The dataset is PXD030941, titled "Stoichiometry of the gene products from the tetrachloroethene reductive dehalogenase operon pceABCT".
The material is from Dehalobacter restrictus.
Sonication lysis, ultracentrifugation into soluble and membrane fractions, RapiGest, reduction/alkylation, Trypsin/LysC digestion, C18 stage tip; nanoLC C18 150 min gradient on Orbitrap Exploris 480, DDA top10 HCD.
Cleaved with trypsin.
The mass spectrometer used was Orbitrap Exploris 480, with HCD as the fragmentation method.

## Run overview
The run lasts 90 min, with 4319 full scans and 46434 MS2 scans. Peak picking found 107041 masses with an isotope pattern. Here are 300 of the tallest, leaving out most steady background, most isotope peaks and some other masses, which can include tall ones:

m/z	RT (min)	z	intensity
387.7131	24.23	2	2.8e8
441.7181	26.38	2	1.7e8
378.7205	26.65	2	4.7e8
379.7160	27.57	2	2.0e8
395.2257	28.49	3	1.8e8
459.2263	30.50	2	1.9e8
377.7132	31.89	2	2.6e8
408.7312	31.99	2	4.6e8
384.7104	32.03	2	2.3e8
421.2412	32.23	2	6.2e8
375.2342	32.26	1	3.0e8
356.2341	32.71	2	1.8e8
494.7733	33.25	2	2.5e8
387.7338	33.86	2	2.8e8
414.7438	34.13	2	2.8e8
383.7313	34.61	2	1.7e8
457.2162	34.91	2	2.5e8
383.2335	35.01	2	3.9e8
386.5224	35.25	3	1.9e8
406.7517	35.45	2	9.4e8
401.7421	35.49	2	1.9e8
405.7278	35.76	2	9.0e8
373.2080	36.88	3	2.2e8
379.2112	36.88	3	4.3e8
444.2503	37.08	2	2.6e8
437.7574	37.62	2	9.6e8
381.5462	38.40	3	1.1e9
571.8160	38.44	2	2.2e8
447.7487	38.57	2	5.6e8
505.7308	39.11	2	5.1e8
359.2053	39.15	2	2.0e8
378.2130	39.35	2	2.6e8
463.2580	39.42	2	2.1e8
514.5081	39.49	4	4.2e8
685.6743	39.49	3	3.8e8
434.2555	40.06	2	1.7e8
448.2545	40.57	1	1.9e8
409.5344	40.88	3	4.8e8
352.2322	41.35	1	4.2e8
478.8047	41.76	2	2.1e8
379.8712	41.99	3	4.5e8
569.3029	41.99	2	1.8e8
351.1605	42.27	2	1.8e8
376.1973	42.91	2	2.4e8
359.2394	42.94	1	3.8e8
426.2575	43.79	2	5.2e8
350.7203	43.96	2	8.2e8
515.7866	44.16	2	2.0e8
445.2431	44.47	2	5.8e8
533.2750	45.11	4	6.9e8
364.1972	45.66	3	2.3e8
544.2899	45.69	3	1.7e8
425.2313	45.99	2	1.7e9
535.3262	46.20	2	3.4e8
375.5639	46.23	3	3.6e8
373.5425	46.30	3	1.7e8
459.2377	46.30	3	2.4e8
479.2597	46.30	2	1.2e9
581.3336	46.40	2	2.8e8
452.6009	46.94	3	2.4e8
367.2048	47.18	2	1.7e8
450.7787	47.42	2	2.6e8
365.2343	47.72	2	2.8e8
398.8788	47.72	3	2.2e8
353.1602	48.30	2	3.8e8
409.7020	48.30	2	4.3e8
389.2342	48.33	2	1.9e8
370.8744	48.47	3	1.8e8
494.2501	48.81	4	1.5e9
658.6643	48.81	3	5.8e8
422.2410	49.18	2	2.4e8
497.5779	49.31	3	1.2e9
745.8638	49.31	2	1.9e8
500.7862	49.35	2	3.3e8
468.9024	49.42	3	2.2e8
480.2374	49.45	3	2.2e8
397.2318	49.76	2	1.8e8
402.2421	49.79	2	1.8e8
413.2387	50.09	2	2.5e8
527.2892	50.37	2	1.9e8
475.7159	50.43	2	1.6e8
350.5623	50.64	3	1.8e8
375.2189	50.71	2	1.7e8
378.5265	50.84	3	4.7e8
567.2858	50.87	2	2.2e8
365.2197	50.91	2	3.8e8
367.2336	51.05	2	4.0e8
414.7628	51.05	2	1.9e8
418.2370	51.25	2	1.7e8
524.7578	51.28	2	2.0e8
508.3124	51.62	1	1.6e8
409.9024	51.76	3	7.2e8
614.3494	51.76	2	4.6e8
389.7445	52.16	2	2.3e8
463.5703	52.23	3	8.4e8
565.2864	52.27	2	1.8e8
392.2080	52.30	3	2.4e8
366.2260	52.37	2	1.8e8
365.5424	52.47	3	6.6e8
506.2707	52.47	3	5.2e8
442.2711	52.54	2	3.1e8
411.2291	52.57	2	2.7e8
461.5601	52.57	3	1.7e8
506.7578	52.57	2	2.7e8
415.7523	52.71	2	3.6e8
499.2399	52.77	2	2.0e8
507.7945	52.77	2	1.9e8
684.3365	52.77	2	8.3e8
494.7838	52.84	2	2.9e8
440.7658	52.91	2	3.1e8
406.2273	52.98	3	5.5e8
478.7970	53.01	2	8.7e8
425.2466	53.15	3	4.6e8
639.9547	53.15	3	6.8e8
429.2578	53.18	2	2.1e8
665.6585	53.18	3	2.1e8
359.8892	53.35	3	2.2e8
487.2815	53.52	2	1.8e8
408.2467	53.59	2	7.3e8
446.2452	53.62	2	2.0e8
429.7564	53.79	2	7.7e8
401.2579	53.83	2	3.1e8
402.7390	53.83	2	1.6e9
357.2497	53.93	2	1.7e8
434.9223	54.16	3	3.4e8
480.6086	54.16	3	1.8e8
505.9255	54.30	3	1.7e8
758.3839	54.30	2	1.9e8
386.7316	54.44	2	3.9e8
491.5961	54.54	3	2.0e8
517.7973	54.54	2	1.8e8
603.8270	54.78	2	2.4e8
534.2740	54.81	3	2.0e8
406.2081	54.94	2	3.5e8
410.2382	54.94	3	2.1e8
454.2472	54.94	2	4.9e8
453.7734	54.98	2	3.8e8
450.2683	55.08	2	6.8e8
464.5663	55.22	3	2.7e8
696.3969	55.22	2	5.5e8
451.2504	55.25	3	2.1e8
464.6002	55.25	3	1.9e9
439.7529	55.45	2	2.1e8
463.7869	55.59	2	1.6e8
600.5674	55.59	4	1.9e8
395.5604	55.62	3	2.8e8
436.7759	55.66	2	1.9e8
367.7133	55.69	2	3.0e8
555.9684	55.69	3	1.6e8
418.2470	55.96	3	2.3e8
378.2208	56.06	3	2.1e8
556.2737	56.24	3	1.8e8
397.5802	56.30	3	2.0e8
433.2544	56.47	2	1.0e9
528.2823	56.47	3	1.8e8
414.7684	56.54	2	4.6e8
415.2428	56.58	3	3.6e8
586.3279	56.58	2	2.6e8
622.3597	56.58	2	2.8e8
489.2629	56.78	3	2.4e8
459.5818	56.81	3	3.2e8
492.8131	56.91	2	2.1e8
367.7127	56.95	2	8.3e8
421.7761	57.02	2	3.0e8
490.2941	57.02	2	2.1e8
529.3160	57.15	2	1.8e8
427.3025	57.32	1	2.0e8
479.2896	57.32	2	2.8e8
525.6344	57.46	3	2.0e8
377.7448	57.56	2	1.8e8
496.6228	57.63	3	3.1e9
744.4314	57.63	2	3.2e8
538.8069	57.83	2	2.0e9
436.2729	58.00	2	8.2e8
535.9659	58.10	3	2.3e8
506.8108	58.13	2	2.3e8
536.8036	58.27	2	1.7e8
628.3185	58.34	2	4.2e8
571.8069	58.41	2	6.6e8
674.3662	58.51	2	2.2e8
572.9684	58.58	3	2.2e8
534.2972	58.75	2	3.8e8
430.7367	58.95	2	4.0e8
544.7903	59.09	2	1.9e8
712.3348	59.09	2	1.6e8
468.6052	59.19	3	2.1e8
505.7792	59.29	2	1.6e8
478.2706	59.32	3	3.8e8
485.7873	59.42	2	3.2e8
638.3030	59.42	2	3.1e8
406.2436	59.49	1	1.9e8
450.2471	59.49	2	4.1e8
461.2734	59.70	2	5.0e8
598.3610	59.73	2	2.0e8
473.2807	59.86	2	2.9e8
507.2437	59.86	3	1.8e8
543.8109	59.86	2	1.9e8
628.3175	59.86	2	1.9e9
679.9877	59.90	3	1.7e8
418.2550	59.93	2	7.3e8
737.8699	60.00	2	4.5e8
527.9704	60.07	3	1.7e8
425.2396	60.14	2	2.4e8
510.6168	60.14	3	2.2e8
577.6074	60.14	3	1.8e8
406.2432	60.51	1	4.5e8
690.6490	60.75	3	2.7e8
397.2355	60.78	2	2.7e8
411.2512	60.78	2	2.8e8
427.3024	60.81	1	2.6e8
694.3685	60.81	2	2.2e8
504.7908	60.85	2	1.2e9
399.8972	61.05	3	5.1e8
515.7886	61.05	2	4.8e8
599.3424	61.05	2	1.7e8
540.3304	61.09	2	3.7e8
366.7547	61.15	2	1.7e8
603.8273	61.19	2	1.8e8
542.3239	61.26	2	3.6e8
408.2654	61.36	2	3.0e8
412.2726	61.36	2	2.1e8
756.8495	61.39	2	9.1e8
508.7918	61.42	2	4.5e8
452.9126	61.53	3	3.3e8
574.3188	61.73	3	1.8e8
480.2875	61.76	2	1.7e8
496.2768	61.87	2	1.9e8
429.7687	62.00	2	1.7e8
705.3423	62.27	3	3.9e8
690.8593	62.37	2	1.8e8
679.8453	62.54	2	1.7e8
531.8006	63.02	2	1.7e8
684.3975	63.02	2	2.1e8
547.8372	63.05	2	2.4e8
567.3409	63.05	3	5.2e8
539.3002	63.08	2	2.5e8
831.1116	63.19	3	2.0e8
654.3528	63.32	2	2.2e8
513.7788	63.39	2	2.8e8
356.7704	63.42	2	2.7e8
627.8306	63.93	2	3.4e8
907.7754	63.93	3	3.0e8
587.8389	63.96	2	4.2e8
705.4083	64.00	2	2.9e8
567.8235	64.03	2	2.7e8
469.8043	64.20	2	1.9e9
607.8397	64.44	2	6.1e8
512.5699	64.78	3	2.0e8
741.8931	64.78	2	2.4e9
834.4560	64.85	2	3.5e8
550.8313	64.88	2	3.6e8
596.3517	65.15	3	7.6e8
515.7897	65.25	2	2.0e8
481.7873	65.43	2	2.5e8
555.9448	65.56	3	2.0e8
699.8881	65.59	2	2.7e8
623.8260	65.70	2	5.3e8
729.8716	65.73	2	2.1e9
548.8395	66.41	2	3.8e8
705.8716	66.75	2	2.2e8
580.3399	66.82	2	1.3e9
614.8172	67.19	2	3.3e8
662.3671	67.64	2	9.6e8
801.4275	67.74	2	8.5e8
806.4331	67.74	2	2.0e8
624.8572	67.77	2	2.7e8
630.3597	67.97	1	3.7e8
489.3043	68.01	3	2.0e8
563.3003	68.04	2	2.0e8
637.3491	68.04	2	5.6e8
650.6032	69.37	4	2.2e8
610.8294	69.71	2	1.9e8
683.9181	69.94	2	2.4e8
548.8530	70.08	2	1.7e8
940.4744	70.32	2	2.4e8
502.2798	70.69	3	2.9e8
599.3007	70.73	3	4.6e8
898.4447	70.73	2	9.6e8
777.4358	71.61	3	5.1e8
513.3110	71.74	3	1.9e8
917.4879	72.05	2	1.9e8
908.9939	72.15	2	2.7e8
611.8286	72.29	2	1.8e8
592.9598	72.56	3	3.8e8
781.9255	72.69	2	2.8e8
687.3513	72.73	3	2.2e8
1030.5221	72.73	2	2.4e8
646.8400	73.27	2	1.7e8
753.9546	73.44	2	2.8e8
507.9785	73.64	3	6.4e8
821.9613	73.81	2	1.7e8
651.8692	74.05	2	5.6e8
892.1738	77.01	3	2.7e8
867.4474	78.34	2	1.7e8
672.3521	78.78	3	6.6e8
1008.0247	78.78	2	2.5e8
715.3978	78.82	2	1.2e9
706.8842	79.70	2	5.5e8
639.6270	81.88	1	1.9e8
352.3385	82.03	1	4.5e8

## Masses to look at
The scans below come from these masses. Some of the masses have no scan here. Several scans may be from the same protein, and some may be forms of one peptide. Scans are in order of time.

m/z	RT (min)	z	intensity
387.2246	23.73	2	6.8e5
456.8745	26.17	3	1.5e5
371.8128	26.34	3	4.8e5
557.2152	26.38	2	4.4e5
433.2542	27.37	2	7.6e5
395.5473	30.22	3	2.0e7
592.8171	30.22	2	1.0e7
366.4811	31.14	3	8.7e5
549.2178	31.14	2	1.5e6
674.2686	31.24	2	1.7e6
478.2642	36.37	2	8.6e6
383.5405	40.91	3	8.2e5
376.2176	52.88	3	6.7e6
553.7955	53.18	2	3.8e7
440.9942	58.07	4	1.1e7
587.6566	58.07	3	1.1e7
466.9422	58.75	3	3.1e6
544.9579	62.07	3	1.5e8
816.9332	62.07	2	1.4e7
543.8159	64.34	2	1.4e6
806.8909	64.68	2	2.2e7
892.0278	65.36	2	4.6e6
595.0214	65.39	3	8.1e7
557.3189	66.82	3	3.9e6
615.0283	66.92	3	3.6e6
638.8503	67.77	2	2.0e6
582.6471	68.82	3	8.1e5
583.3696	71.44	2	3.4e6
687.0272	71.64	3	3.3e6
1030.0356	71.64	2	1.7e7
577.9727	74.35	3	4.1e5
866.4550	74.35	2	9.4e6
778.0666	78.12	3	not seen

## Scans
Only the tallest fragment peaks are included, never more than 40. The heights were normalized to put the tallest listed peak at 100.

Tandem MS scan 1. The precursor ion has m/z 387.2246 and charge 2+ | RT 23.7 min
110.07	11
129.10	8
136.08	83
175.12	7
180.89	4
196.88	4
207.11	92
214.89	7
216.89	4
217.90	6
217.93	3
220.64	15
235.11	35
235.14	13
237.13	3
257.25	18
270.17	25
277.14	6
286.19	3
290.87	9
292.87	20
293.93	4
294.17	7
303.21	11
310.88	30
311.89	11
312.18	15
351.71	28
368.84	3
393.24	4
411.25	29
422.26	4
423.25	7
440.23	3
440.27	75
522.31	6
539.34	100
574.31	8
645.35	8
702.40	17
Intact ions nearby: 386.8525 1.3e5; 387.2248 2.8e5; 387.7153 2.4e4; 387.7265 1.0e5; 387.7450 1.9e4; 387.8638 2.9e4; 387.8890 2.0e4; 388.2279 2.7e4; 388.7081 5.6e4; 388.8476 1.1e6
Match: no confident match

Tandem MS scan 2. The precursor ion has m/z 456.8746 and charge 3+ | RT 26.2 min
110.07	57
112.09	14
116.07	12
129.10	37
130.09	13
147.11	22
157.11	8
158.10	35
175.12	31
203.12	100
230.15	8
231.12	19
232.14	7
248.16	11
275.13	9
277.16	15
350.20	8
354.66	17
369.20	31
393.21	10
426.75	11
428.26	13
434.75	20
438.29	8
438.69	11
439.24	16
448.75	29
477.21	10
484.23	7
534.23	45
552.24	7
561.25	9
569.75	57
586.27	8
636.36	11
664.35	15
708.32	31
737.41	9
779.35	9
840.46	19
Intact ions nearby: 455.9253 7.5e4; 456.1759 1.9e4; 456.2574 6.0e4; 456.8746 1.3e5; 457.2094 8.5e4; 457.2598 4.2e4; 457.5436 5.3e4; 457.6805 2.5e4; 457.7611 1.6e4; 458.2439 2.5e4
Match: MVAGGSSAHSDHGR
P(correct): 99%
Alternatives: none
Peak annotations:
  203.12 a2
  110.07 imm. H
  569.75 y12^2
  534.23 y11^2
  175.12 y1
  369.20 y3
  708.32 y6
  231.12 b2
  354.66 y6^2
  112.09 imm. R-NH3
  477.21 y9^2
  779.35 y7
  157.11 y1-H2O
  232.14 y2
  484.23 y4

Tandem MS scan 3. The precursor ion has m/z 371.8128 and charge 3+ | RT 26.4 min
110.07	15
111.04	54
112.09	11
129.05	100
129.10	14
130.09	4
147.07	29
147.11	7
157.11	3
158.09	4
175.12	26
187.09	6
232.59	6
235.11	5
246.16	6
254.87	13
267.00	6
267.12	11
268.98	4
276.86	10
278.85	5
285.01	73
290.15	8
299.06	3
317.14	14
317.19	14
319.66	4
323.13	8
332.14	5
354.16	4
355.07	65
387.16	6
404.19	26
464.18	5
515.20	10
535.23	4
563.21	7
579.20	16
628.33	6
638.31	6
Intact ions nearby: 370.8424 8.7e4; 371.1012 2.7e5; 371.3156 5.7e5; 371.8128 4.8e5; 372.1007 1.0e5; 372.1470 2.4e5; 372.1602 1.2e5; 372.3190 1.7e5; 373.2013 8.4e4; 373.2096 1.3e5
Match: RC(+57.02)M(+15.99)DMNDR
P(correct): 99%
Alternatives: none
Peak annotations:
  404.19 y3
  175.12 y1
  579.20 b4
  317.14 b2
  112.09 imm. R-NH3
  515.20 b4-CH4SO
  290.15 y2
  232.59 b3^2
  387.16 y3-NH3
  464.18 b3
  158.09 y1-NH3
  535.23 y4
  157.11 y1-H2O

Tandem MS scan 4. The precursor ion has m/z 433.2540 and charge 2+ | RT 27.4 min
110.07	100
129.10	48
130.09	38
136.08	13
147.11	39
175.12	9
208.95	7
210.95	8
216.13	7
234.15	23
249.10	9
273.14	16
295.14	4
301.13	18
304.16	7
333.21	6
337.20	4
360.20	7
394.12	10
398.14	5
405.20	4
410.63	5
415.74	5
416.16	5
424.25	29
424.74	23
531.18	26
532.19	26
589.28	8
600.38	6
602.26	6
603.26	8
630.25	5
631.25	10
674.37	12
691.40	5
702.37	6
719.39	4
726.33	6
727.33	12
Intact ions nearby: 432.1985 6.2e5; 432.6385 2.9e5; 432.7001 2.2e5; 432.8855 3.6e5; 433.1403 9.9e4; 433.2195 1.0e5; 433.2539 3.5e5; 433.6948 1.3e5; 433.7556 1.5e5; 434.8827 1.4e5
Match: QHRPSLK
P(correct): 75%
Alternatives: none
Peak annotations:
  110.07 imm. H
  129.10 y1-H2O
  147.11 y1
  130.09 y1-NH3
  424.25 parent-H2O^2
  424.74 parent-NH3^2
  249.10 b2-NH3
  589.28 b5-NH3
  360.20 b6^2
  702.37 b6-NH3
  600.38 y5
  691.40 a6
  295.14 b5-NH3^2
  719.39 b6
  405.20 b3-NH3

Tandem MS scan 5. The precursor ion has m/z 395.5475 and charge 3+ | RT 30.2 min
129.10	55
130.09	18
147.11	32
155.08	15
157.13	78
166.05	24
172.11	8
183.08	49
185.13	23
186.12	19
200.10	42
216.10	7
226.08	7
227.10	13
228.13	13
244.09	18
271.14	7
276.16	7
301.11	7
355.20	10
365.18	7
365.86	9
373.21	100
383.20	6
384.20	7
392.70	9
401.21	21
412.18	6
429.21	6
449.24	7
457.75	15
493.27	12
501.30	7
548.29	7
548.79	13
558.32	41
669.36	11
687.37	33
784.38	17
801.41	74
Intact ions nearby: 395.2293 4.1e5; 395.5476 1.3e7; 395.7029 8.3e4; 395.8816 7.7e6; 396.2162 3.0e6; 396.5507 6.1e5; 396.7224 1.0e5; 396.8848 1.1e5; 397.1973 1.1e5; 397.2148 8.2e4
Match: AQALNEGKPEK
P(correct): 99%
Alternatives: none
Peak annotations:
  373.21 y3
  157.13 int. AL-CO
  801.41 y7
  129.10 y1-H2O
  183.08 b2-NH3
  200.10 b2
  558.32 y5
  687.37 y6
  147.11 y1
  185.13 int. AL
  401.21 y7^2
  186.12 int. GK
  244.09 int. NE
  130.09 y1-NH3
  784.38 y7-NH3
  457.75 y8^2
  227.10 int. PE
  228.13 int. LN
  548.79 y10-NH3^2
  493.27 y9^2
  669.36 y6-H2O
  355.20 y3-H2O
  392.70 y7-NH3^2
  172.11 a2
  449.24 y8-NH3^2
  276.16 y2
  501.30 y4
  301.11 int. NEG
  226.08 int. NE-H2O
  548.29 y10-H2O^2
  271.14 b3
  216.10 int. NE-CO
  429.21 int. NEGK

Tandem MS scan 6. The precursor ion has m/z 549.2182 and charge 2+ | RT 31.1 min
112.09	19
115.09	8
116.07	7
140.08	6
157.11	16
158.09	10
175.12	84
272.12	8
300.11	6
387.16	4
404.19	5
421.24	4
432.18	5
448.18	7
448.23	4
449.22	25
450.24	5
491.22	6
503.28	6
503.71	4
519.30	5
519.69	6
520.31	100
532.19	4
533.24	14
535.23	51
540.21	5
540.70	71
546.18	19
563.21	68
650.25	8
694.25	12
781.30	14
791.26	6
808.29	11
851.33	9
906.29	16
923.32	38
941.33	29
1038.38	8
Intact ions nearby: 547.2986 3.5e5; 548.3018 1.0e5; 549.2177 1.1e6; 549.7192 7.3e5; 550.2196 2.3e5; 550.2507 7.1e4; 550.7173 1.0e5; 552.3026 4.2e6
Relative to scan 3, this peptide measures about 15.99 Da lighter. Shared peaks include that scan's y1, y3 and y4. Moved by the same mass: scan 3's b3 to 448.18, b4 to 563.21.
Match: RC(+57.02)MDMNDR
P(correct): 99%
Alternatives: none
Peak annotations:
  175.12 y1
  540.70 parent-NH3^2
  563.21 b4
  535.23 y4
  923.32 b7
  941.33 y7
  546.18 b4-NH3
  112.09 imm. R-NH3
  157.11 y1-H2O
  906.29 b7-NH3
  781.30 y6
  694.25 b5
  808.29 b6
  158.09 y1-NH3
  650.25 y5
  448.18 b3
  300.11 b2-NH3
  791.26 b6-NH3
  404.19 y3
  540.21 parent-H2O^2
  387.16 y3-NH3

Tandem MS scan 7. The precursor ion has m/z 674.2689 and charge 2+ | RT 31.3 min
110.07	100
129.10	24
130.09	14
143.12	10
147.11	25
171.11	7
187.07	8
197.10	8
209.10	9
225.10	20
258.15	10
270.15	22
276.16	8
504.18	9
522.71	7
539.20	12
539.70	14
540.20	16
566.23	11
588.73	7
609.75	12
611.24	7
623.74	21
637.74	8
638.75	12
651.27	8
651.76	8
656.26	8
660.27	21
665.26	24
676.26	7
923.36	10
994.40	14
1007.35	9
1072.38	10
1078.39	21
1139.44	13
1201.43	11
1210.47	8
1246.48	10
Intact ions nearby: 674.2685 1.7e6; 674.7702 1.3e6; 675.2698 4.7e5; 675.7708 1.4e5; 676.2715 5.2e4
Match: unidentified

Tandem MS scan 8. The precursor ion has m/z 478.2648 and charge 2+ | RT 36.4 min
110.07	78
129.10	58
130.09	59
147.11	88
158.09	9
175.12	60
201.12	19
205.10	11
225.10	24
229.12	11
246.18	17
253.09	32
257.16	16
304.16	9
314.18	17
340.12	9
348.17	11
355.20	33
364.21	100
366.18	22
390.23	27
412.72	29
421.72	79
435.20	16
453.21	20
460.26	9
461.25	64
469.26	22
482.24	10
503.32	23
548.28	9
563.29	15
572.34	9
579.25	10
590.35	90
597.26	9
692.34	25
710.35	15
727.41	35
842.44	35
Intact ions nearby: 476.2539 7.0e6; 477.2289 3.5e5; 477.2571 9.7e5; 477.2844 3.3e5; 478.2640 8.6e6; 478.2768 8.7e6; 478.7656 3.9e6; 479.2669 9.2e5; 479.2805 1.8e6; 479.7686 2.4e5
Match: IDHSIGSVK
P(correct): 99%
Alternatives: none
Peak annotations:
  364.21 y7^2
  590.35 y6
  147.11 y1
  421.72 y8^2
  110.07 imm. H
  130.09 y1-NH3
  129.10 y1-H2O
  727.41 y7
  842.44 y8
  355.20 y7-H2O^2
  253.09 int. DH
  412.72 y8-H2O^2
  390.23 y4
  692.34 b7-H2O
  225.10 int. HS
  503.32 y5
  366.18 b3
  469.26 parent-H2O^2
  453.21 b4
  201.12 a2
  246.18 y2
  435.20 b4-H2O
  710.35 b7
  348.17 b3-H2O
  229.12 b2
  572.34 y6-H2O
  548.28 b5-H2O
  340.12 int. DHS

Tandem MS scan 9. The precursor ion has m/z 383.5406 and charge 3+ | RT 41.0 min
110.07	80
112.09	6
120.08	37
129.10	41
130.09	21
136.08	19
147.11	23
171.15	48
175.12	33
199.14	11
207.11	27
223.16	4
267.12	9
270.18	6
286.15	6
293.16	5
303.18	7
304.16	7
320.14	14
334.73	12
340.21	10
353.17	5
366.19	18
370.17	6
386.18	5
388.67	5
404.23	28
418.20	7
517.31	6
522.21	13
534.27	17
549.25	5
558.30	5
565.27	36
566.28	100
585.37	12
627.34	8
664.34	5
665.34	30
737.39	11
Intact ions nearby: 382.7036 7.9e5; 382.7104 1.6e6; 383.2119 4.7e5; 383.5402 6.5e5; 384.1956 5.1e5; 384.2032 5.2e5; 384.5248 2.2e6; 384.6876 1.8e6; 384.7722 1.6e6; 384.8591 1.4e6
Match: GDHSHIEIIK
P(correct): 50%
Alternatives: none
Peak annotations:
  110.07 imm. H
  129.10 y1-H2O
  147.11 y1
  130.09 y1-NH3
  388.67 b7^2

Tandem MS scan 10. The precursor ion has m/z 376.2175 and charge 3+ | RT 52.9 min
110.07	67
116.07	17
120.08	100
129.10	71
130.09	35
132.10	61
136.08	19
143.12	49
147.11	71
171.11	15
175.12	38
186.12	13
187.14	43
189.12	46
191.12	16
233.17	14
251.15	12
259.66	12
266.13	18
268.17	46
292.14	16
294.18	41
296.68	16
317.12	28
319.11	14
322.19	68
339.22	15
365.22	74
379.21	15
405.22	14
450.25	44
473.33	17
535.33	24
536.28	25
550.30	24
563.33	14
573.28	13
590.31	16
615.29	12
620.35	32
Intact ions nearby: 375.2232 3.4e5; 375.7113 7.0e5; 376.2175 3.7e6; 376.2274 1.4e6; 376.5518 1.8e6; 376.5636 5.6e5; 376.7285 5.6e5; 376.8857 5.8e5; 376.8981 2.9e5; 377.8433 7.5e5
Match: NVHIQGIAFK
P(correct): 70%
Alternatives: none
Peak annotations:
  120.08 imm. F
  365.22 y3
  129.10 y1-H2O
  147.11 y1
  110.07 imm. H
  294.18 y2
  130.09 y1-NH3
  535.33 y5
  379.21 int. HIQ
  186.12 a2

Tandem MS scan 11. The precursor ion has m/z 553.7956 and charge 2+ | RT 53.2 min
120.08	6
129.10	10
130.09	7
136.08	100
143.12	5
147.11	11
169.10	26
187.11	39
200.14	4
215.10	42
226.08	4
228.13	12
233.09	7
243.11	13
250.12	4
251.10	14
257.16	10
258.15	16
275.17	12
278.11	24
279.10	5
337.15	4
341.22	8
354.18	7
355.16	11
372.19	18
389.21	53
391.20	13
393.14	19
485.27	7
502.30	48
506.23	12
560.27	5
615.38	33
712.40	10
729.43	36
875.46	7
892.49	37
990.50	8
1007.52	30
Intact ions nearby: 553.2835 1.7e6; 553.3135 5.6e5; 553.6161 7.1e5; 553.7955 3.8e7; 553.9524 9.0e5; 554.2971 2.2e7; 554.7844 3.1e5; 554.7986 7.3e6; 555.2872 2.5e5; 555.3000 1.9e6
Match: VDYNLLNQK
P(correct): 99%
Alternatives: none
Peak annotations:
  136.08 imm. Y
  389.21 y3
  502.30 y4
  215.10 b2
  187.11 a2
  892.49 y7
  729.43 y6
  615.38 y5
  1007.52 y8
  278.11 int. YN
  393.14 int. DYN
  372.19 y3-NH3
  258.15 y2-NH3
  251.10 int. DY-CO
  243.11 int. NQ
  391.20 int. YNL
  506.23 int. DYNL
  275.17 y2
  228.13 int. NL
  147.11 y1
  712.40 y6-NH3
  257.16 y2-H2O
  129.10 y1-H2O
  990.50 y8-NH3
  341.22 int. NLL
  875.46 y7-NH3
  130.09 y1-NH3
  485.27 y4-NH3
  279.10 int. DY
  250.12 int. YN-CO
  200.14 int. NL-CO

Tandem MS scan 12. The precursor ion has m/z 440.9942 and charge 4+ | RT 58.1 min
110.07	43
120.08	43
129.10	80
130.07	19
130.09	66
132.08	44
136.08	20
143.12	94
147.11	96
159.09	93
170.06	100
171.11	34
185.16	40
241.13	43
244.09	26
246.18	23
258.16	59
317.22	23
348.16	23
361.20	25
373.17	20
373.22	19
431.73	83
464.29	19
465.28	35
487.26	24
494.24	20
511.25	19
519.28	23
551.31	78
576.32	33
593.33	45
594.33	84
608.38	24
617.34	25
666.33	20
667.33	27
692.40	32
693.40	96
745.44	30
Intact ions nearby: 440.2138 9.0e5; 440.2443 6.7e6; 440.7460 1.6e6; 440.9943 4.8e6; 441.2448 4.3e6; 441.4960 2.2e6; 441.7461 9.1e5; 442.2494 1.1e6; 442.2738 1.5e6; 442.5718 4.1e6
Match: TTTSVGLGDALHYLGKK
P(correct): 90%
Alternatives: none
Peak annotations:
  147.11 y1
  129.10 y1-H2O
  551.31 y10^2
  130.09 y1-NH3
  110.07 imm. H
  465.28 y8^2
  745.44 y6
  244.09 int. GDA
  608.38 y5
  373.17 b4-H2O
  136.08 imm. Y
  373.22 y6^2
Further peaks fit a co-eluting peptide: WVEFAVK, 2+, precursor 439.74. Ions: y2 246.18, y3 317.22, y4 464.29, y5 593.33, y6 692.40

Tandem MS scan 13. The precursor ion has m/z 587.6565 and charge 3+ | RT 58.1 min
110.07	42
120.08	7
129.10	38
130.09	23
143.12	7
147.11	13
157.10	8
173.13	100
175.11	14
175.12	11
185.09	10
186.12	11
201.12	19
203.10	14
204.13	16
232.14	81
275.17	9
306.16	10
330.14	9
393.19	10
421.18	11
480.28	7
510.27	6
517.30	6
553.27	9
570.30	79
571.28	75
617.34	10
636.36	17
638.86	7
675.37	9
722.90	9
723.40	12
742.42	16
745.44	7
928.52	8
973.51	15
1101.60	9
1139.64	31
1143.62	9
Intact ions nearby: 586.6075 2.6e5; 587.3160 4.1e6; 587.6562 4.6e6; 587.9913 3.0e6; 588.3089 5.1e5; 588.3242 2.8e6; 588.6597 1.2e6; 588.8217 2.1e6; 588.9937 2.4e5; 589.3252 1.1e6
Match: TTTSVGLGDALHYLGKK
P(correct): 90%
Alternatives: none
Peak annotations:
  110.07 imm. H
  129.10 y1-H2O
  130.09 y1-NH3
  636.36 y12^2
  175.11 a2
  203.10 b2
  147.11 y1
  185.09 b2-H2O
  1101.60 y10
  745.44 y6

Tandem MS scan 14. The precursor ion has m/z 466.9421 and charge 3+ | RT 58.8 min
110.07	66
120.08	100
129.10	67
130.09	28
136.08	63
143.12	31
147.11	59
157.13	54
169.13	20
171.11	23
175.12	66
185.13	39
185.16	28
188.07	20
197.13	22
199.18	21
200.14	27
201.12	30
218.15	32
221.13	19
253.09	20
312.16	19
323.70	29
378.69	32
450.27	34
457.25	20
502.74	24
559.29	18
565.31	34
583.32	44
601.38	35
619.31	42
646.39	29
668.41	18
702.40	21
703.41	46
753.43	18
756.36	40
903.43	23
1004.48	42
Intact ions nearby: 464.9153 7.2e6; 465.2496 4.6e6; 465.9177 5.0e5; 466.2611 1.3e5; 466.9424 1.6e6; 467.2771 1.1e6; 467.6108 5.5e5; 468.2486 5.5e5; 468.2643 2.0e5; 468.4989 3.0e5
Match: LREPSLGPVFGVK
P(correct): 99%
Alternatives: none
Peak annotations:
  120.08 imm. F
  129.10 y1-H2O
  147.11 y1
  703.41 y7
  583.32 b5
  450.27 y4
  646.39 y6
  323.70 y6^2
  130.09 y1-NH3
  753.43 b7

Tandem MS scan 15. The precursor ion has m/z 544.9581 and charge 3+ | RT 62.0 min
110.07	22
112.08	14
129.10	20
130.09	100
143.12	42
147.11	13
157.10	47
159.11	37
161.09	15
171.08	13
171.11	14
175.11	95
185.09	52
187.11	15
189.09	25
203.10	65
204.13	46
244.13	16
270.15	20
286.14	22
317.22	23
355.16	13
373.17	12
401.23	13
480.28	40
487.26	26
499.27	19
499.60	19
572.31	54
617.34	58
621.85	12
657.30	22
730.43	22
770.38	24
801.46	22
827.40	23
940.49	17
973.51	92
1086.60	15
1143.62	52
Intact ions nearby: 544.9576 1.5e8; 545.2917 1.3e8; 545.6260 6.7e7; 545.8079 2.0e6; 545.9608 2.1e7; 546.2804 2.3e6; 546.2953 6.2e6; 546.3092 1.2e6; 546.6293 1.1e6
Relative to scan 13, the neutral mass is about 128.10 Da lighter. Shared peaks include that scan's b2 and y1. Shifted by that mass, divided by the ion's charge: scan 13's y6 to 617.34 (y5 here), y10 to 973.51 (y9 here), y12^2 to 572.31 (y11^2 here).
Match: TTTSVGLGDALHYLGK
P(correct): 99%
Alternatives: none
Peak annotations:
  130.09 y1-NH3
  175.11 a2
  973.51 y9
  203.10 b2
  617.34 y5
  572.31 y11^2
  185.09 b2-H2O
  1143.62 y11
  157.10 int. VG
  204.13 y2
  143.12 int. GL-CO
  480.28 y4
  159.11 y3^2
  487.26 y9^2
  189.09 int. TS
  317.22 y3
  110.07 imm. H
  801.46 y7
  286.14 b3-H2O
  730.43 y6
  129.10 y1-H2O
  244.13 int. SVG
  161.09 int. TS-CO
  1086.60 y10
  187.11 y2-NH3
  171.11 int. GL
  401.23 y7^2
  171.08 int. TS-H2O
  147.11 y1
  621.85 y12^2
  373.17 b4-H2O

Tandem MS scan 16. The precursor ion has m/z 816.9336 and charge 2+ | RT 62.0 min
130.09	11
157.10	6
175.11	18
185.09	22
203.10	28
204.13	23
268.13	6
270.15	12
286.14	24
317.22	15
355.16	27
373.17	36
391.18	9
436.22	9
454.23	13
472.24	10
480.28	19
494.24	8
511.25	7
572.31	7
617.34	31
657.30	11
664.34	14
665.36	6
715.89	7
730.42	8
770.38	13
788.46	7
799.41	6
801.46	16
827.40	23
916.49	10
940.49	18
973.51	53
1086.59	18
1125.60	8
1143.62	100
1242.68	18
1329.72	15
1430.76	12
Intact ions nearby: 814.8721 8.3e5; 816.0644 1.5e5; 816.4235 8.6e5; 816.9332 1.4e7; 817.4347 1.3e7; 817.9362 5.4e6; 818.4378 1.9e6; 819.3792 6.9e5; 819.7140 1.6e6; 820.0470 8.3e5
Same neutral mass as scan 15, at another charge and at about the same time. The peaks in common include that scan's y4, y5, y6, y7, y9, y10, y11 and y11^2.
Match: TTTSVGLGDALHYLGK
P(correct): 99%
Alternatives: none
Peak annotations:
  1143.62 y11
  973.51 y9
  373.17 b4-H2O
  617.34 y5
  203.10 b2
  286.14 b3-H2O
  204.13 y2
  185.09 b2-H2O
  480.28 y4
  1086.59 y10
  1242.68 y12
  175.11 a2
  801.46 y7
  1329.72 y13
  317.22 y3
  1430.76 y14
  130.09 y1-NH3
  472.24 b5-H2O
  916.49 y8
  391.18 b4
  730.42 y6
  1125.60 y11-H2O
  715.89 y14^2
  572.31 y11^2
  665.36 y13^2
  157.10 int. VG

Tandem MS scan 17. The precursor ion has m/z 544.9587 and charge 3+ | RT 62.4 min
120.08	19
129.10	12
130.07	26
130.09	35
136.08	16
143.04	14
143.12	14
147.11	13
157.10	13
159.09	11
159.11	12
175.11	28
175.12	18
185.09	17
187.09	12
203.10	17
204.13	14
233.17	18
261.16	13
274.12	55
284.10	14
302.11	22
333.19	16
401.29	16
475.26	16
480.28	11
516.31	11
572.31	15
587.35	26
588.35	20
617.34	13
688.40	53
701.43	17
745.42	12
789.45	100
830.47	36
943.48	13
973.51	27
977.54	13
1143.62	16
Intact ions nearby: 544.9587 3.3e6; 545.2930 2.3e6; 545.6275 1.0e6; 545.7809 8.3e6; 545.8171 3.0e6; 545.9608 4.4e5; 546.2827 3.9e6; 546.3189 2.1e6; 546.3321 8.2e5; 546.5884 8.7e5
Same neutral mass as scan 16, in a different charge state and at about the same time. Recurring here: scan 16's b2, y2, y4, y5, y9, y11 and y11^2.
Match: TTTSVGLGDALHYLGK
P(correct): 99%
Alternatives: none
Peak annotations:
  130.09 y1-NH3
  175.11 a2
  973.51 y9
  185.09 b2-H2O
  203.10 b2
  1143.62 y11
  136.08 imm. Y
  572.31 y11^2
  204.13 y2
  617.34 y5
  147.11 y1
  159.11 y3^2
  129.10 y1-H2O
  480.28 y4
Further peaks fit a co-eluting peptide: DWTTADLIR, 2+, precursor 545.78. Ions: y1 175.12, b2 302.11, y3 401.29, y4 516.31, y5 587.35, y6 688.40, y7 789.45

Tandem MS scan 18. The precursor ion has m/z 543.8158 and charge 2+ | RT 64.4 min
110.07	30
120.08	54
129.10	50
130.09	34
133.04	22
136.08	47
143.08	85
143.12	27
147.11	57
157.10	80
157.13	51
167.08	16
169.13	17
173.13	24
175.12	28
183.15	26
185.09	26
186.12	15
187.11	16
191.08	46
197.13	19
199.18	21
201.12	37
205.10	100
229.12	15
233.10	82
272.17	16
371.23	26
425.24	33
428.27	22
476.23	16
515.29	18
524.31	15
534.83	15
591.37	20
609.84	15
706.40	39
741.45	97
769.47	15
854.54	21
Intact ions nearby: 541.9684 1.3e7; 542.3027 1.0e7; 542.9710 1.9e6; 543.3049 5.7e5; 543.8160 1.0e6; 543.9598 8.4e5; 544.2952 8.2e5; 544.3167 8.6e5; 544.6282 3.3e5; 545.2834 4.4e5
Match: TMLPVLDVAK
P(correct): 60%
Alternatives: none
Peak annotations:
  205.10 a2
  741.45 y7
  233.10 b2
  147.11 y1
  129.10 y1-H2O
  201.12 y2-NH3
  130.09 y1-NH3
  425.24 int. PVLD
  371.23 y7^2
  854.54 y8
  524.31 int. PVLDV

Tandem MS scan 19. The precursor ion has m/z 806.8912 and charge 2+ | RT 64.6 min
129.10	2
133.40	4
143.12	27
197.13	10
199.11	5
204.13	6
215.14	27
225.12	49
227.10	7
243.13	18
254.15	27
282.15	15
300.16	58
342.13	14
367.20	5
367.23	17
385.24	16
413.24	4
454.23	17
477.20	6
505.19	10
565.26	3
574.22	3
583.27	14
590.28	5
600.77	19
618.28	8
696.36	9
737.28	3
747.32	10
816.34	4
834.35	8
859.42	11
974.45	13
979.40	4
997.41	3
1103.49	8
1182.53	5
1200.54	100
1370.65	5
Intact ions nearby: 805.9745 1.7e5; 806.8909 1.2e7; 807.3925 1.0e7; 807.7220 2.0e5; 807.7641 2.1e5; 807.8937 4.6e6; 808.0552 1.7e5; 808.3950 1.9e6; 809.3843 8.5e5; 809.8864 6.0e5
Match: ELGIPEDYLESYGK
P(correct): 99%
Alternatives: none
Peak annotations:
  1200.54 y10
  300.16 b3
  225.12 b2-H2O
  215.14 a2
  600.77 y10^2
  243.13 b2
  454.23 y4
  385.24 a4
  282.15 b3-H2O
  342.13 int. PED
  583.27 y5
  974.45 y8
  859.42 y7
  505.19 int. PEDY
  747.32 int. PEDYLE
  696.36 y6
  1103.49 y9
  618.28 int. PEDYL
  227.10 int. PE
  204.13 y2
  199.11 int. PE-CO
  367.20 y3
  1370.65 y12
  1182.53 y10-H2O
  413.24 b4
  565.26 y5-H2O
  129.10 y1-H2O

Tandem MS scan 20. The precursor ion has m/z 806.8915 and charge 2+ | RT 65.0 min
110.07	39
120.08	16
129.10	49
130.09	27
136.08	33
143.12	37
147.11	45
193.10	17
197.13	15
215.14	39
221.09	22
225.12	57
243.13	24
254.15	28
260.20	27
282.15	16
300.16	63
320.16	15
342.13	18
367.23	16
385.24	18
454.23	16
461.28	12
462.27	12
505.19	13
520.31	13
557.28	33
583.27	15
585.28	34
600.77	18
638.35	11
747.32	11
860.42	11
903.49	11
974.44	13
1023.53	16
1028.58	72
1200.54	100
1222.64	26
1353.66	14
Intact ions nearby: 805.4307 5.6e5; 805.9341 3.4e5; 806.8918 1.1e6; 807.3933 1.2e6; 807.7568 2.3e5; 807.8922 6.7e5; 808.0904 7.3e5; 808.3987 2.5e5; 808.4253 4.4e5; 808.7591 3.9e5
The same precursor as scan 19 and at about the same time. The peaks in common include scan 19's b2, b3, y4, y5, y8, y10 and y10^2.
Match: ELGIPEDYLESYGK
P(correct): 99%
Alternatives: none
Peak annotations:
  1200.54 y10
  300.16 b3
  225.12 b2-H2O
  129.10 y1-H2O
  147.11 y1
  215.14 a2
  136.08 imm. Y
  130.09 y1-NH3
  243.13 b2
  221.09 int. YG
  342.13 int. PED
  600.77 y10^2
  193.10 int. YG-CO
  454.23 y4
  282.15 b3-H2O
  583.27 y5
  505.19 int. PEDY
  974.44 y8
  747.32 int. PEDYLE

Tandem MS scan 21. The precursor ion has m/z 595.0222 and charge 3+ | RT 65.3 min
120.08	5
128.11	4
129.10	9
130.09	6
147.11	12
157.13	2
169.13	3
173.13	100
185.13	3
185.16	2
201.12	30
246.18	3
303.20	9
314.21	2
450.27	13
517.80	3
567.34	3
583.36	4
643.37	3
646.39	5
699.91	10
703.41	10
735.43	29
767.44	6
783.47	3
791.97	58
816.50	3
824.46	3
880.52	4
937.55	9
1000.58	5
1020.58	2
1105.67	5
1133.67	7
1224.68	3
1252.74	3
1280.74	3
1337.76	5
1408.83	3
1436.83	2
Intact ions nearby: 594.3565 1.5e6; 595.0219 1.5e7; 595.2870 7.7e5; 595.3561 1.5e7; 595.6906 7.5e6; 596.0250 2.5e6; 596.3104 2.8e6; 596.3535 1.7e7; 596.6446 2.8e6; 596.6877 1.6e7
Against scan 14, this peptide measures about 384.24 Da heavier. Shared peaks include that scan's y1, y4, y6 and y7.
Match: TVIALREPSLGPVFGVK
P(correct): 99%
Alternatives: none
Peak annotations:
  173.13 a2
  791.97 y15^2
  201.12 b2
  735.43 y14^2
  450.27 y4
  147.11 y1
  699.91 y13^2
  703.41 y7
  129.10 y1-H2O
  303.20 y3
  130.09 y1-NH3
  646.39 y6
  120.08 imm. F
  1000.58 y10
  880.52 b8
  246.18 y2
  185.13 int. IA
  783.47 b7
  643.37 y12^2
  816.50 y8
  157.13 int. IA-CO
  314.21 b3

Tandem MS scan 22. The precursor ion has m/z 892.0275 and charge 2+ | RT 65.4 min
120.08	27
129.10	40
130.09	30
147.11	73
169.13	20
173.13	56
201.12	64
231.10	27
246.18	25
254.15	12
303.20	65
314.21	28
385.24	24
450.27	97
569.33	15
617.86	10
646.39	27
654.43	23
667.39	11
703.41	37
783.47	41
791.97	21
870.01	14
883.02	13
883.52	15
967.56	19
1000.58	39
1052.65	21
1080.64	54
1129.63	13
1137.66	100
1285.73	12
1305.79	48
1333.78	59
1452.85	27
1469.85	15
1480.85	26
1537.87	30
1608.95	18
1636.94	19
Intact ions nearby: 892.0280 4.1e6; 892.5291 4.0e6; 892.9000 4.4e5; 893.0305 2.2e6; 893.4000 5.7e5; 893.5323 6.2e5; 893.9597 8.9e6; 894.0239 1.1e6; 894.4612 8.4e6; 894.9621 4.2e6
The same neutral mass as scan 21, at another charge and at about the same time. Shared peaks include scan 21's y1, y2, y3, y4, y6, y7, y10 and y15^2.
Match: TVIALREPSLGPVFGVK
P(correct): 99%
Alternatives: none
Peak annotations:
  1137.66 b11
  450.27 y4
  147.11 y1
  303.20 y3
  201.12 b2
  1333.78 b13
  173.13 a2
  1080.64 b10
  1305.79 a13
  783.47 b7
  129.10 y1-H2O
  1000.58 y10
  703.41 y7
  130.09 y1-NH3
  1537.87 b15
  314.21 b3
  120.08 imm. F
  646.39 y6
  1452.85 a14
  1480.85 b14
  246.18 y2
  385.24 b4
  654.43 b6
  1052.65 a10
  791.97 y15^2
  1636.94 b16
  967.56 b9
  1608.95 a16
  569.33 b11^2
  883.52 parent-NH3^2
  1469.85 y14
  1129.63 y11
  883.02 parent-H2O^2
  1285.73 y12
  254.15 int. GPV
  667.39 b13^2
  617.86 b12^2

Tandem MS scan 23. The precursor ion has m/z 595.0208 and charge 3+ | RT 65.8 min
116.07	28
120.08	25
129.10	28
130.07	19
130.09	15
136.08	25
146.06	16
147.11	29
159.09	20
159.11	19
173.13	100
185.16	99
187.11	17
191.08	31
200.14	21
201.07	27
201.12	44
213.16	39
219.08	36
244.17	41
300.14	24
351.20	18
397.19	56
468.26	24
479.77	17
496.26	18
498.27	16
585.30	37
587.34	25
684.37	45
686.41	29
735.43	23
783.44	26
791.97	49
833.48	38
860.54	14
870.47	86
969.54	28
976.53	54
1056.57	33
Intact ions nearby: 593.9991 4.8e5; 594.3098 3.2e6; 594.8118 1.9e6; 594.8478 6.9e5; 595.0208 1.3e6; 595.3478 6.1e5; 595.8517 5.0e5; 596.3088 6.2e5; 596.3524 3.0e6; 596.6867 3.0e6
Same neutral mass as scan 22, at another charge and at about the same time. The peaks in common include that scan's b2, y1 and y15^2.
Match: TVIALREPSLGPVFGVK
P(correct): 60%
Alternatives: none
Peak annotations:
  173.13 a2
  791.97 y15^2
  201.12 b2
  147.11 y1
  129.10 y1-H2O
  120.08 imm. F
  735.43 y14^2
  130.09 y1-NH3
Further peaks fit a co-eluting peptide: MSVSVVSFGFK, 2+, precursor 594.31. Ions: b2 219.08, y3 351.20, y4 498.27, y5 585.30, y6 684.37, y7 783.44, y8 870.47, y9 969.54, y10 1056.57

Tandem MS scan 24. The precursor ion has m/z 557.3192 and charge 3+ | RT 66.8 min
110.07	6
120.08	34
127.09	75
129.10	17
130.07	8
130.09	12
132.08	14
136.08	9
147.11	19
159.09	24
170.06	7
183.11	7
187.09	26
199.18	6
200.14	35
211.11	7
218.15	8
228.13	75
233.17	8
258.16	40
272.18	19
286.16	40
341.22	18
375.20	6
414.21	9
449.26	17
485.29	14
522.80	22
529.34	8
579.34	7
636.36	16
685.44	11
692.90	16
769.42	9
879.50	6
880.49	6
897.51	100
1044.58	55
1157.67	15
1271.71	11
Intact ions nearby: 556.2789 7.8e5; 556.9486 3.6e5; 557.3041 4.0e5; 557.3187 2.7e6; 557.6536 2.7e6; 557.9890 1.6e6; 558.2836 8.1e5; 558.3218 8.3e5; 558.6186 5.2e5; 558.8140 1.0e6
Match: VWINIFPDRPITAK
P(correct): 99%
Alternatives: none
Peak annotations:
  897.51 y8
  228.13 int. IN
  1044.58 y9
  258.16 a2
  286.16 b2
  200.14 y2-H2O
  120.08 imm. F
  159.09 imm. W
  522.80 y9^2
  147.11 y1
  341.22 int. INI
  129.10 y1-H2O
  449.26 y8^2
  636.36 y11^2
  692.90 y12^2
  1157.67 y10
  130.09 y1-NH3
  1271.71 y11
  685.44 y6
  414.21 int. WIN
  218.15 y2
  579.34 y10^2
  375.20 int. NIF
  879.50 y8-H2O
  880.49 y8-NH3

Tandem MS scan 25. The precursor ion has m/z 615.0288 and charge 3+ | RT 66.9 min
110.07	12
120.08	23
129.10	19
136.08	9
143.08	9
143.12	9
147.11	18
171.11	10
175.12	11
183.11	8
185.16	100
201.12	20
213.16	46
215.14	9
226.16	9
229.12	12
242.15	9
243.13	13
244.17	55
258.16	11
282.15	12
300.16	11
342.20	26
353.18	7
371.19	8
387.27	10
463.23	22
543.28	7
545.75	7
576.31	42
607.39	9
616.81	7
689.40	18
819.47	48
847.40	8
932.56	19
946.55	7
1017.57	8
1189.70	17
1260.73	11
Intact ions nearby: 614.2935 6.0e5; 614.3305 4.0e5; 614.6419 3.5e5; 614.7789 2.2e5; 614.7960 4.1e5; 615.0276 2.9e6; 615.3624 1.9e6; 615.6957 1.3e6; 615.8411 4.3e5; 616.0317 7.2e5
Match: VIEVAAAGSILPDHLIPK
P(correct): 99%
Alternatives: none
Peak annotations:
  185.16 a2
  244.17 y2
  819.47 y7
  213.16 b2
  576.31 int. PDHLI
  342.20 b3
  463.23 int. LPDH
  201.12 int. SI
  129.10 y1-H2O
  932.56 y8
  147.11 y1
  1189.70 y11
  243.13 int. IE
  229.12 int. EV
  282.15 int. EVA-H2O
  110.07 imm. H
  1260.73 y12
  300.16 int. EVA
  171.11 int. VA
  143.08 int. AA
  215.14 int. IE-CO
  226.16 y2-H2O
  242.15 int. VAA
  607.39 y5
  143.12 int. VA-CO
  183.11 int. SI-H2O
  371.19 int. EVAA

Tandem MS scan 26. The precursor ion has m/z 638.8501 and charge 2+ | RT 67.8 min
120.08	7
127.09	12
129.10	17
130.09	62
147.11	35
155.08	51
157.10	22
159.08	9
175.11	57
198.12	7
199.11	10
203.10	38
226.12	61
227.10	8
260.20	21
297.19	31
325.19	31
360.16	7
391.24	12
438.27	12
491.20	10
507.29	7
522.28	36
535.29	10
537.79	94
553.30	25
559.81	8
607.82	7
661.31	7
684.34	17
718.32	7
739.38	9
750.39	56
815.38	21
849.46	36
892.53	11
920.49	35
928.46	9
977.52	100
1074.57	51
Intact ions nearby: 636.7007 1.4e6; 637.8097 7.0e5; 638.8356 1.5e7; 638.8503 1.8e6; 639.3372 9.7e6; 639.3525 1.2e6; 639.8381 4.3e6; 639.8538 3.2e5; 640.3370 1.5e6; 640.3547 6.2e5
Match: GTPEYWIAVIK
P(correct): 70%
Alternatives: none
Peak annotations:
  130.09 y1-NH3
  147.11 y1
  260.20 y2
  129.10 y1-H2O
  892.53 y7
  159.08 b2
  559.81 y9^2

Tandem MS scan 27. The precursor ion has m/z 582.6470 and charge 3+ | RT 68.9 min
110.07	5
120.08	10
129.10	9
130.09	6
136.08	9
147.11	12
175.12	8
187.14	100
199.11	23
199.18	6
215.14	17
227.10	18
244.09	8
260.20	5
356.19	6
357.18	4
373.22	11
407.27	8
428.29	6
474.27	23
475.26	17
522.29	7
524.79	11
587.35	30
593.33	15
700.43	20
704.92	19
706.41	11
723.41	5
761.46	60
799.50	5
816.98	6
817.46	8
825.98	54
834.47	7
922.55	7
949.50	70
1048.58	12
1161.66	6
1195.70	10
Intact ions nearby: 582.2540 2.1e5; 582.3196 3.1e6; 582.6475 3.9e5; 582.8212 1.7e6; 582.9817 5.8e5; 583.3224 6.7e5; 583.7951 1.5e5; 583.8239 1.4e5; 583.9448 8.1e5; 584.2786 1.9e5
Match: VPSFTEYPFHLPAIK
P(correct): 85%
Alternatives: none
Peak annotations:
  147.11 y1
  120.08 imm. F
  129.10 y1-H2O
  136.08 imm. Y
  922.55 y8
  130.09 y1-NH3
  428.29 y4
  110.07 imm. H
  260.20 y2
Further peaks fit a co-eluting peptide: TIDQLADFLK, 2+, precursor 582.32. Ions: b2 215.14, y3 407.27, y4 522.29, y5 593.33, y6 706.41, y7 834.47, y8 949.50

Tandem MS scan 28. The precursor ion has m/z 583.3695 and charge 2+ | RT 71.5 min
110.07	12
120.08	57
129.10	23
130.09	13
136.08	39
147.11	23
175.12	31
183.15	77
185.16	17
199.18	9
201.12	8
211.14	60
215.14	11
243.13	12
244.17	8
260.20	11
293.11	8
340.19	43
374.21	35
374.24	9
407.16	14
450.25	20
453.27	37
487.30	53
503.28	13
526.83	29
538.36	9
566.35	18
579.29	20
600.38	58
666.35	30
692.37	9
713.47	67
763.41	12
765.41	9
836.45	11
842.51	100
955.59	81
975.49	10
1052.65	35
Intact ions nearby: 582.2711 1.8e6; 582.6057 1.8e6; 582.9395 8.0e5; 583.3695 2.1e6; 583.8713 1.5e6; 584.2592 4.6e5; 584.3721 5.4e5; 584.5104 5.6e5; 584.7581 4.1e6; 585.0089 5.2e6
Match: IPLELLIGAAR
P(correct): 99%
Alternatives: none
Peak annotations:
  842.51 y8
  955.59 y9
  183.15 a2
  713.47 y7
  211.14 b2
  600.38 y6
  487.30 y5
  340.19 int. PLE
  453.27 b4
  374.21 y4
  1052.65 y10
  175.12 y1
  526.83 y10^2
  566.35 b5
  243.13 int. LE
  215.14 int. LE-CO
  538.36 a5

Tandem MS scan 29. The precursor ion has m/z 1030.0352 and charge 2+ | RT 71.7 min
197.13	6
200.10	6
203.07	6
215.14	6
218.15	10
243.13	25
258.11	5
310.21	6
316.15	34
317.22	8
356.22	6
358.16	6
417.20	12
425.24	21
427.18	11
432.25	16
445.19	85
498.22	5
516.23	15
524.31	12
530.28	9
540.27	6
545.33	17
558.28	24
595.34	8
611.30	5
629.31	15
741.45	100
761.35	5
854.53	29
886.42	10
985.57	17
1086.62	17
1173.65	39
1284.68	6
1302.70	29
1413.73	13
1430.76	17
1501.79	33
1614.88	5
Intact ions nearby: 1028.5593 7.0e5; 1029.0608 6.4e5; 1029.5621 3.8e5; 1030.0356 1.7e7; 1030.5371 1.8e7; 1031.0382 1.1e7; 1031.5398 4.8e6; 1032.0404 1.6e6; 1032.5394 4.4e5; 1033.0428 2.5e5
Match: SDIEIAQESTMLPVLDVAK
P(correct): 99%
Alternatives: none
Peak annotations:
  741.45 y7
  445.19 b4
  1173.65 y11
  316.15 b3
  1501.79 y14
  1302.70 y12
  854.53 y8
  243.13 int. IE
  558.28 b5
  425.24 int. PVLD
  1086.62 y10
  545.33 y5
  1430.76 y13
  985.57 y9
  432.25 y4
  629.31 b6
  1413.73 y13-NH3
  524.31 int. PVLDV
  417.20 a4
  427.18 b4-H2O
  886.42 b8
  218.15 y2
  530.28 a5
  595.34 int. PVLDVA
  317.22 y3
  215.14 int. IE-CO
  358.16 int. DIE
  200.10 int. AQ
  1284.68 y12-H2O
  356.22 int. IEI
  203.07 b2
  540.27 b5-H2O
  197.13 int. PV
  310.21 int. LPV
  611.30 b6-H2O
  258.11 int. QE
  1614.88 y15

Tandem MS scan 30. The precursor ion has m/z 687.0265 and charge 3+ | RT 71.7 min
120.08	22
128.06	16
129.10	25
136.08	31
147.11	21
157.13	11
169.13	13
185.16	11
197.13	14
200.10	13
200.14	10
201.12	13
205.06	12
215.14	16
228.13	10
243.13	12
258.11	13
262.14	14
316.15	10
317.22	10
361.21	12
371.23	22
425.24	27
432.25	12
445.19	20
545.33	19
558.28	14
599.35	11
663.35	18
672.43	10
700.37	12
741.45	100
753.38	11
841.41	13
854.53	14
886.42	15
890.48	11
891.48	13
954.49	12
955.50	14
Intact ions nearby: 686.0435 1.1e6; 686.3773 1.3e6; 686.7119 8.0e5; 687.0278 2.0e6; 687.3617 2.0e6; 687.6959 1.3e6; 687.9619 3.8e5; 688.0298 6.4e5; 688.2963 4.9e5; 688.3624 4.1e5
The same neutral mass as scan 29, at another charge and at about the same time. Recurring here: that scan's b4, b5, b8, y3, y4, y5, y7 and y8.
Match: SDIEIAQESTMLPVLDVAK
P(correct): 99%
Alternatives: none
Peak annotations:
  741.45 y7
  425.24 int. PVLD
  129.10 y1-H2O
  371.23 y7^2
  147.11 y1
  445.19 b4
  545.33 y5
  886.42 b8
  558.28 b5
  854.53 y8
  201.12 y2-NH3
  432.25 y4
  200.14 y2-H2O
  317.22 y3
  316.15 b3
Further peaks fit a co-eluting peptide: ALGGEQVDAILVGGIGAGALM(+15.99)K, 3+, precursor 686.04. Ions: y7 663.35, b9 841.41, y10 890.48, b10 954.49

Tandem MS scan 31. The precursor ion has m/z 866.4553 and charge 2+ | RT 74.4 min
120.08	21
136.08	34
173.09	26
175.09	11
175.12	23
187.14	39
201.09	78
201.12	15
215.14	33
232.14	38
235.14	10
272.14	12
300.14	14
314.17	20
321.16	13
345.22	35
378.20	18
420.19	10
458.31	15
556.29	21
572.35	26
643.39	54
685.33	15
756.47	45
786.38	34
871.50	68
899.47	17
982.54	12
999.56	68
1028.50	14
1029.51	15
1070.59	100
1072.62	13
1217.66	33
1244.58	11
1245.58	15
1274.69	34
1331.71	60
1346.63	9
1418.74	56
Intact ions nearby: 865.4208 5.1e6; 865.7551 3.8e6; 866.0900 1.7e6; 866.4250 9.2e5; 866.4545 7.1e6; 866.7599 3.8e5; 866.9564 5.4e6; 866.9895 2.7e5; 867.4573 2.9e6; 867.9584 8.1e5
Match: AELSGGFAQDIANILGR
P(correct): 99%
Alternatives: none
Peak annotations:
  1070.59 y10
  201.09 b2
  871.50 y8
  999.56 y9
  1331.71 y13
  1418.74 y14
  643.39 y6
  756.47 y7
  232.14 y2
  345.22 y3
  1274.69 y12
  1217.66 y11
  173.09 a2
  572.35 y5
  175.12 y1
  120.08 imm. F
  314.17 b3
  458.31 y4
  201.12 int. LS
  982.54 y9-NH3

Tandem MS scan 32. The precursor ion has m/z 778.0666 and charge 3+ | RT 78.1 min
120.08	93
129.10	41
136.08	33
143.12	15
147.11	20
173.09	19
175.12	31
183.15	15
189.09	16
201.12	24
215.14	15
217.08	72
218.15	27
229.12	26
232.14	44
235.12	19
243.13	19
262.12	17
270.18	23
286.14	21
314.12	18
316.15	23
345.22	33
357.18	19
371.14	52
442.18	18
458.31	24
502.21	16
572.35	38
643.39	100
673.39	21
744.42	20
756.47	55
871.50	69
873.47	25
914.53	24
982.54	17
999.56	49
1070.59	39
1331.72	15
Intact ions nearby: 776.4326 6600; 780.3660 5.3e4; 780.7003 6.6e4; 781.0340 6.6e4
Relative to scan 31, the neutral mass is about 600.28 Da heavier. Recurring here: scan 31's y3, y4, y5, y6, y7, y8, y9 and y10.
Match: SEVEGVAELSGGFAQDIANILGR
P(correct): 99%
Alternatives: none
Peak annotations:
  643.39 y6
  120.08 imm. F
  217.08 b2
  871.50 y8
  756.47 y7
  999.56 y9
  232.14 y2
  1070.59 y10
  572.35 y5
  345.22 y3
  175.12 y1
  229.12 int. EV
  201.12 int. LS
  458.31 y4
  316.15 b3
  286.14 int. VEG
  243.13 int. EL
  357.18 int. QDI
  982.54 y9-NH3
  262.12 int. GGF
  502.21 b5
  189.09 a2
  215.14 int. EL-CO

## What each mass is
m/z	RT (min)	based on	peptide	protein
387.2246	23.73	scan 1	unknown	-
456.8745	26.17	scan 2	MVAGGSSAHSDHGR	cooS
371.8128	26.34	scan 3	RC(+57.02)M(+15.99)DMNDR	fhs
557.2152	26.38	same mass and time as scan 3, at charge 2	RC(+57.02)M(+15.99)DMNDR	fhs
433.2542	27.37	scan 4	QHRPSLK (uncertain)	rplP, if the peptide is right
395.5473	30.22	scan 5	AQALNEGKPEK	-
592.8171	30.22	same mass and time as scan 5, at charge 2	AQALNEGKPEK	-
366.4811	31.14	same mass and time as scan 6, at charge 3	RC(+57.02)MDMNDR	fhs
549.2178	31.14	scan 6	RC(+57.02)MDMNDR	fhs
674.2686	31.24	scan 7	unknown	-
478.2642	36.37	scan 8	IDHSIGSVK	Asp23/Gls24 family envelope stress response protein (A0A857DMU7)
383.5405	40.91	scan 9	GDHSHIEIIK (uncertain)	cooS, if the peptide is right
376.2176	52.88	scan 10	NVHIQGIAFK (uncertain)	Asp23/Gls24 family envelope stress response protein (A0A857DMU7), if the peptide is right
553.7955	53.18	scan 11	VDYNLLNQK	fhs
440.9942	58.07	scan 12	TTTSVGLGDALHYLGKK	fhs
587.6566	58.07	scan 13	TTTSVGLGDALHYLGKK	fhs
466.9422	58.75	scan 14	LREPSLGPVFGVK	fhs
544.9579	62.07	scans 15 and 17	TTTSVGLGDALHYLGK	fhs
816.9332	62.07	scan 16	TTTSVGLGDALHYLGK	fhs
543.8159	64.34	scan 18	TMLPVLDVAK (uncertain)	fhs, if the peptide is right
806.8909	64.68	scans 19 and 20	ELGIPEDYLESYGK	fhs
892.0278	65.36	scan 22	TVIALREPSLGPVFGVK	fhs
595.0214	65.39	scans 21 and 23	TVIALREPSLGPVFGVK	fhs
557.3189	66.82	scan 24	VWINIFPDRPITAK	rplP
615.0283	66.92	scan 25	VIEVAAAGSILPDHLIPK	Kynurenine formamidase (A0A857DF31)
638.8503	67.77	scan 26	GTPEYWIAVIK (uncertain)	rplP, if the peptide is right
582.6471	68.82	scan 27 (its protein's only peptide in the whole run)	VPSFTEYPFHLPAIK	AAA family ATPase (A0A857DEV7) (rests on one peptide)
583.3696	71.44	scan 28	IPLELLIGAAR	Kynurenine formamidase (A0A857DF31)
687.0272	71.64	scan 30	SDIEIAQESTMLPVLDVAK	fhs
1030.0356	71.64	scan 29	SDIEIAQESTMLPVLDVAK	fhs
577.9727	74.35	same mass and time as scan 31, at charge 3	AELSGGFAQDIANILGR	Asp23/Gls24 family envelope stress response protein (A0A857DMU7)
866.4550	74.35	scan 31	AELSGGFAQDIANILGR	Asp23/Gls24 family envelope stress response protein (A0A857DMU7)
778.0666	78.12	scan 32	SEVEGVAELSGGFAQDIANILGR	Asp23/Gls24 family envelope stress response protein (A0A857DMU7)

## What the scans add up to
- Scans 3, 6, 11, 12, 13, 14, 15, 16, 17, 19, 20, 21, 22, 29 and 30: 8 peptides of Formate--tetrahydrofolate ligase (fhs, A0A857DEV4). These scans cover residues 5-37, 42-50, 74-107 and 167-174 of its 558 residues. Scans 18 and 23 may belong here too.
- Scans 8, 31 and 32: 3 peptides of Asp23/Gls24 family envelope stress response protein (GQ588_06885, A0A857DMU7). These scans cover residues 7-15 and 30-52 of its 146 residues. Scan 10 may belong here too.
- Scans 25 and 28: 2 peptides of Kynurenine formamidase (GQ588_01830, A0A857DF31). These scans cover residues 67-95 of its 210 residues.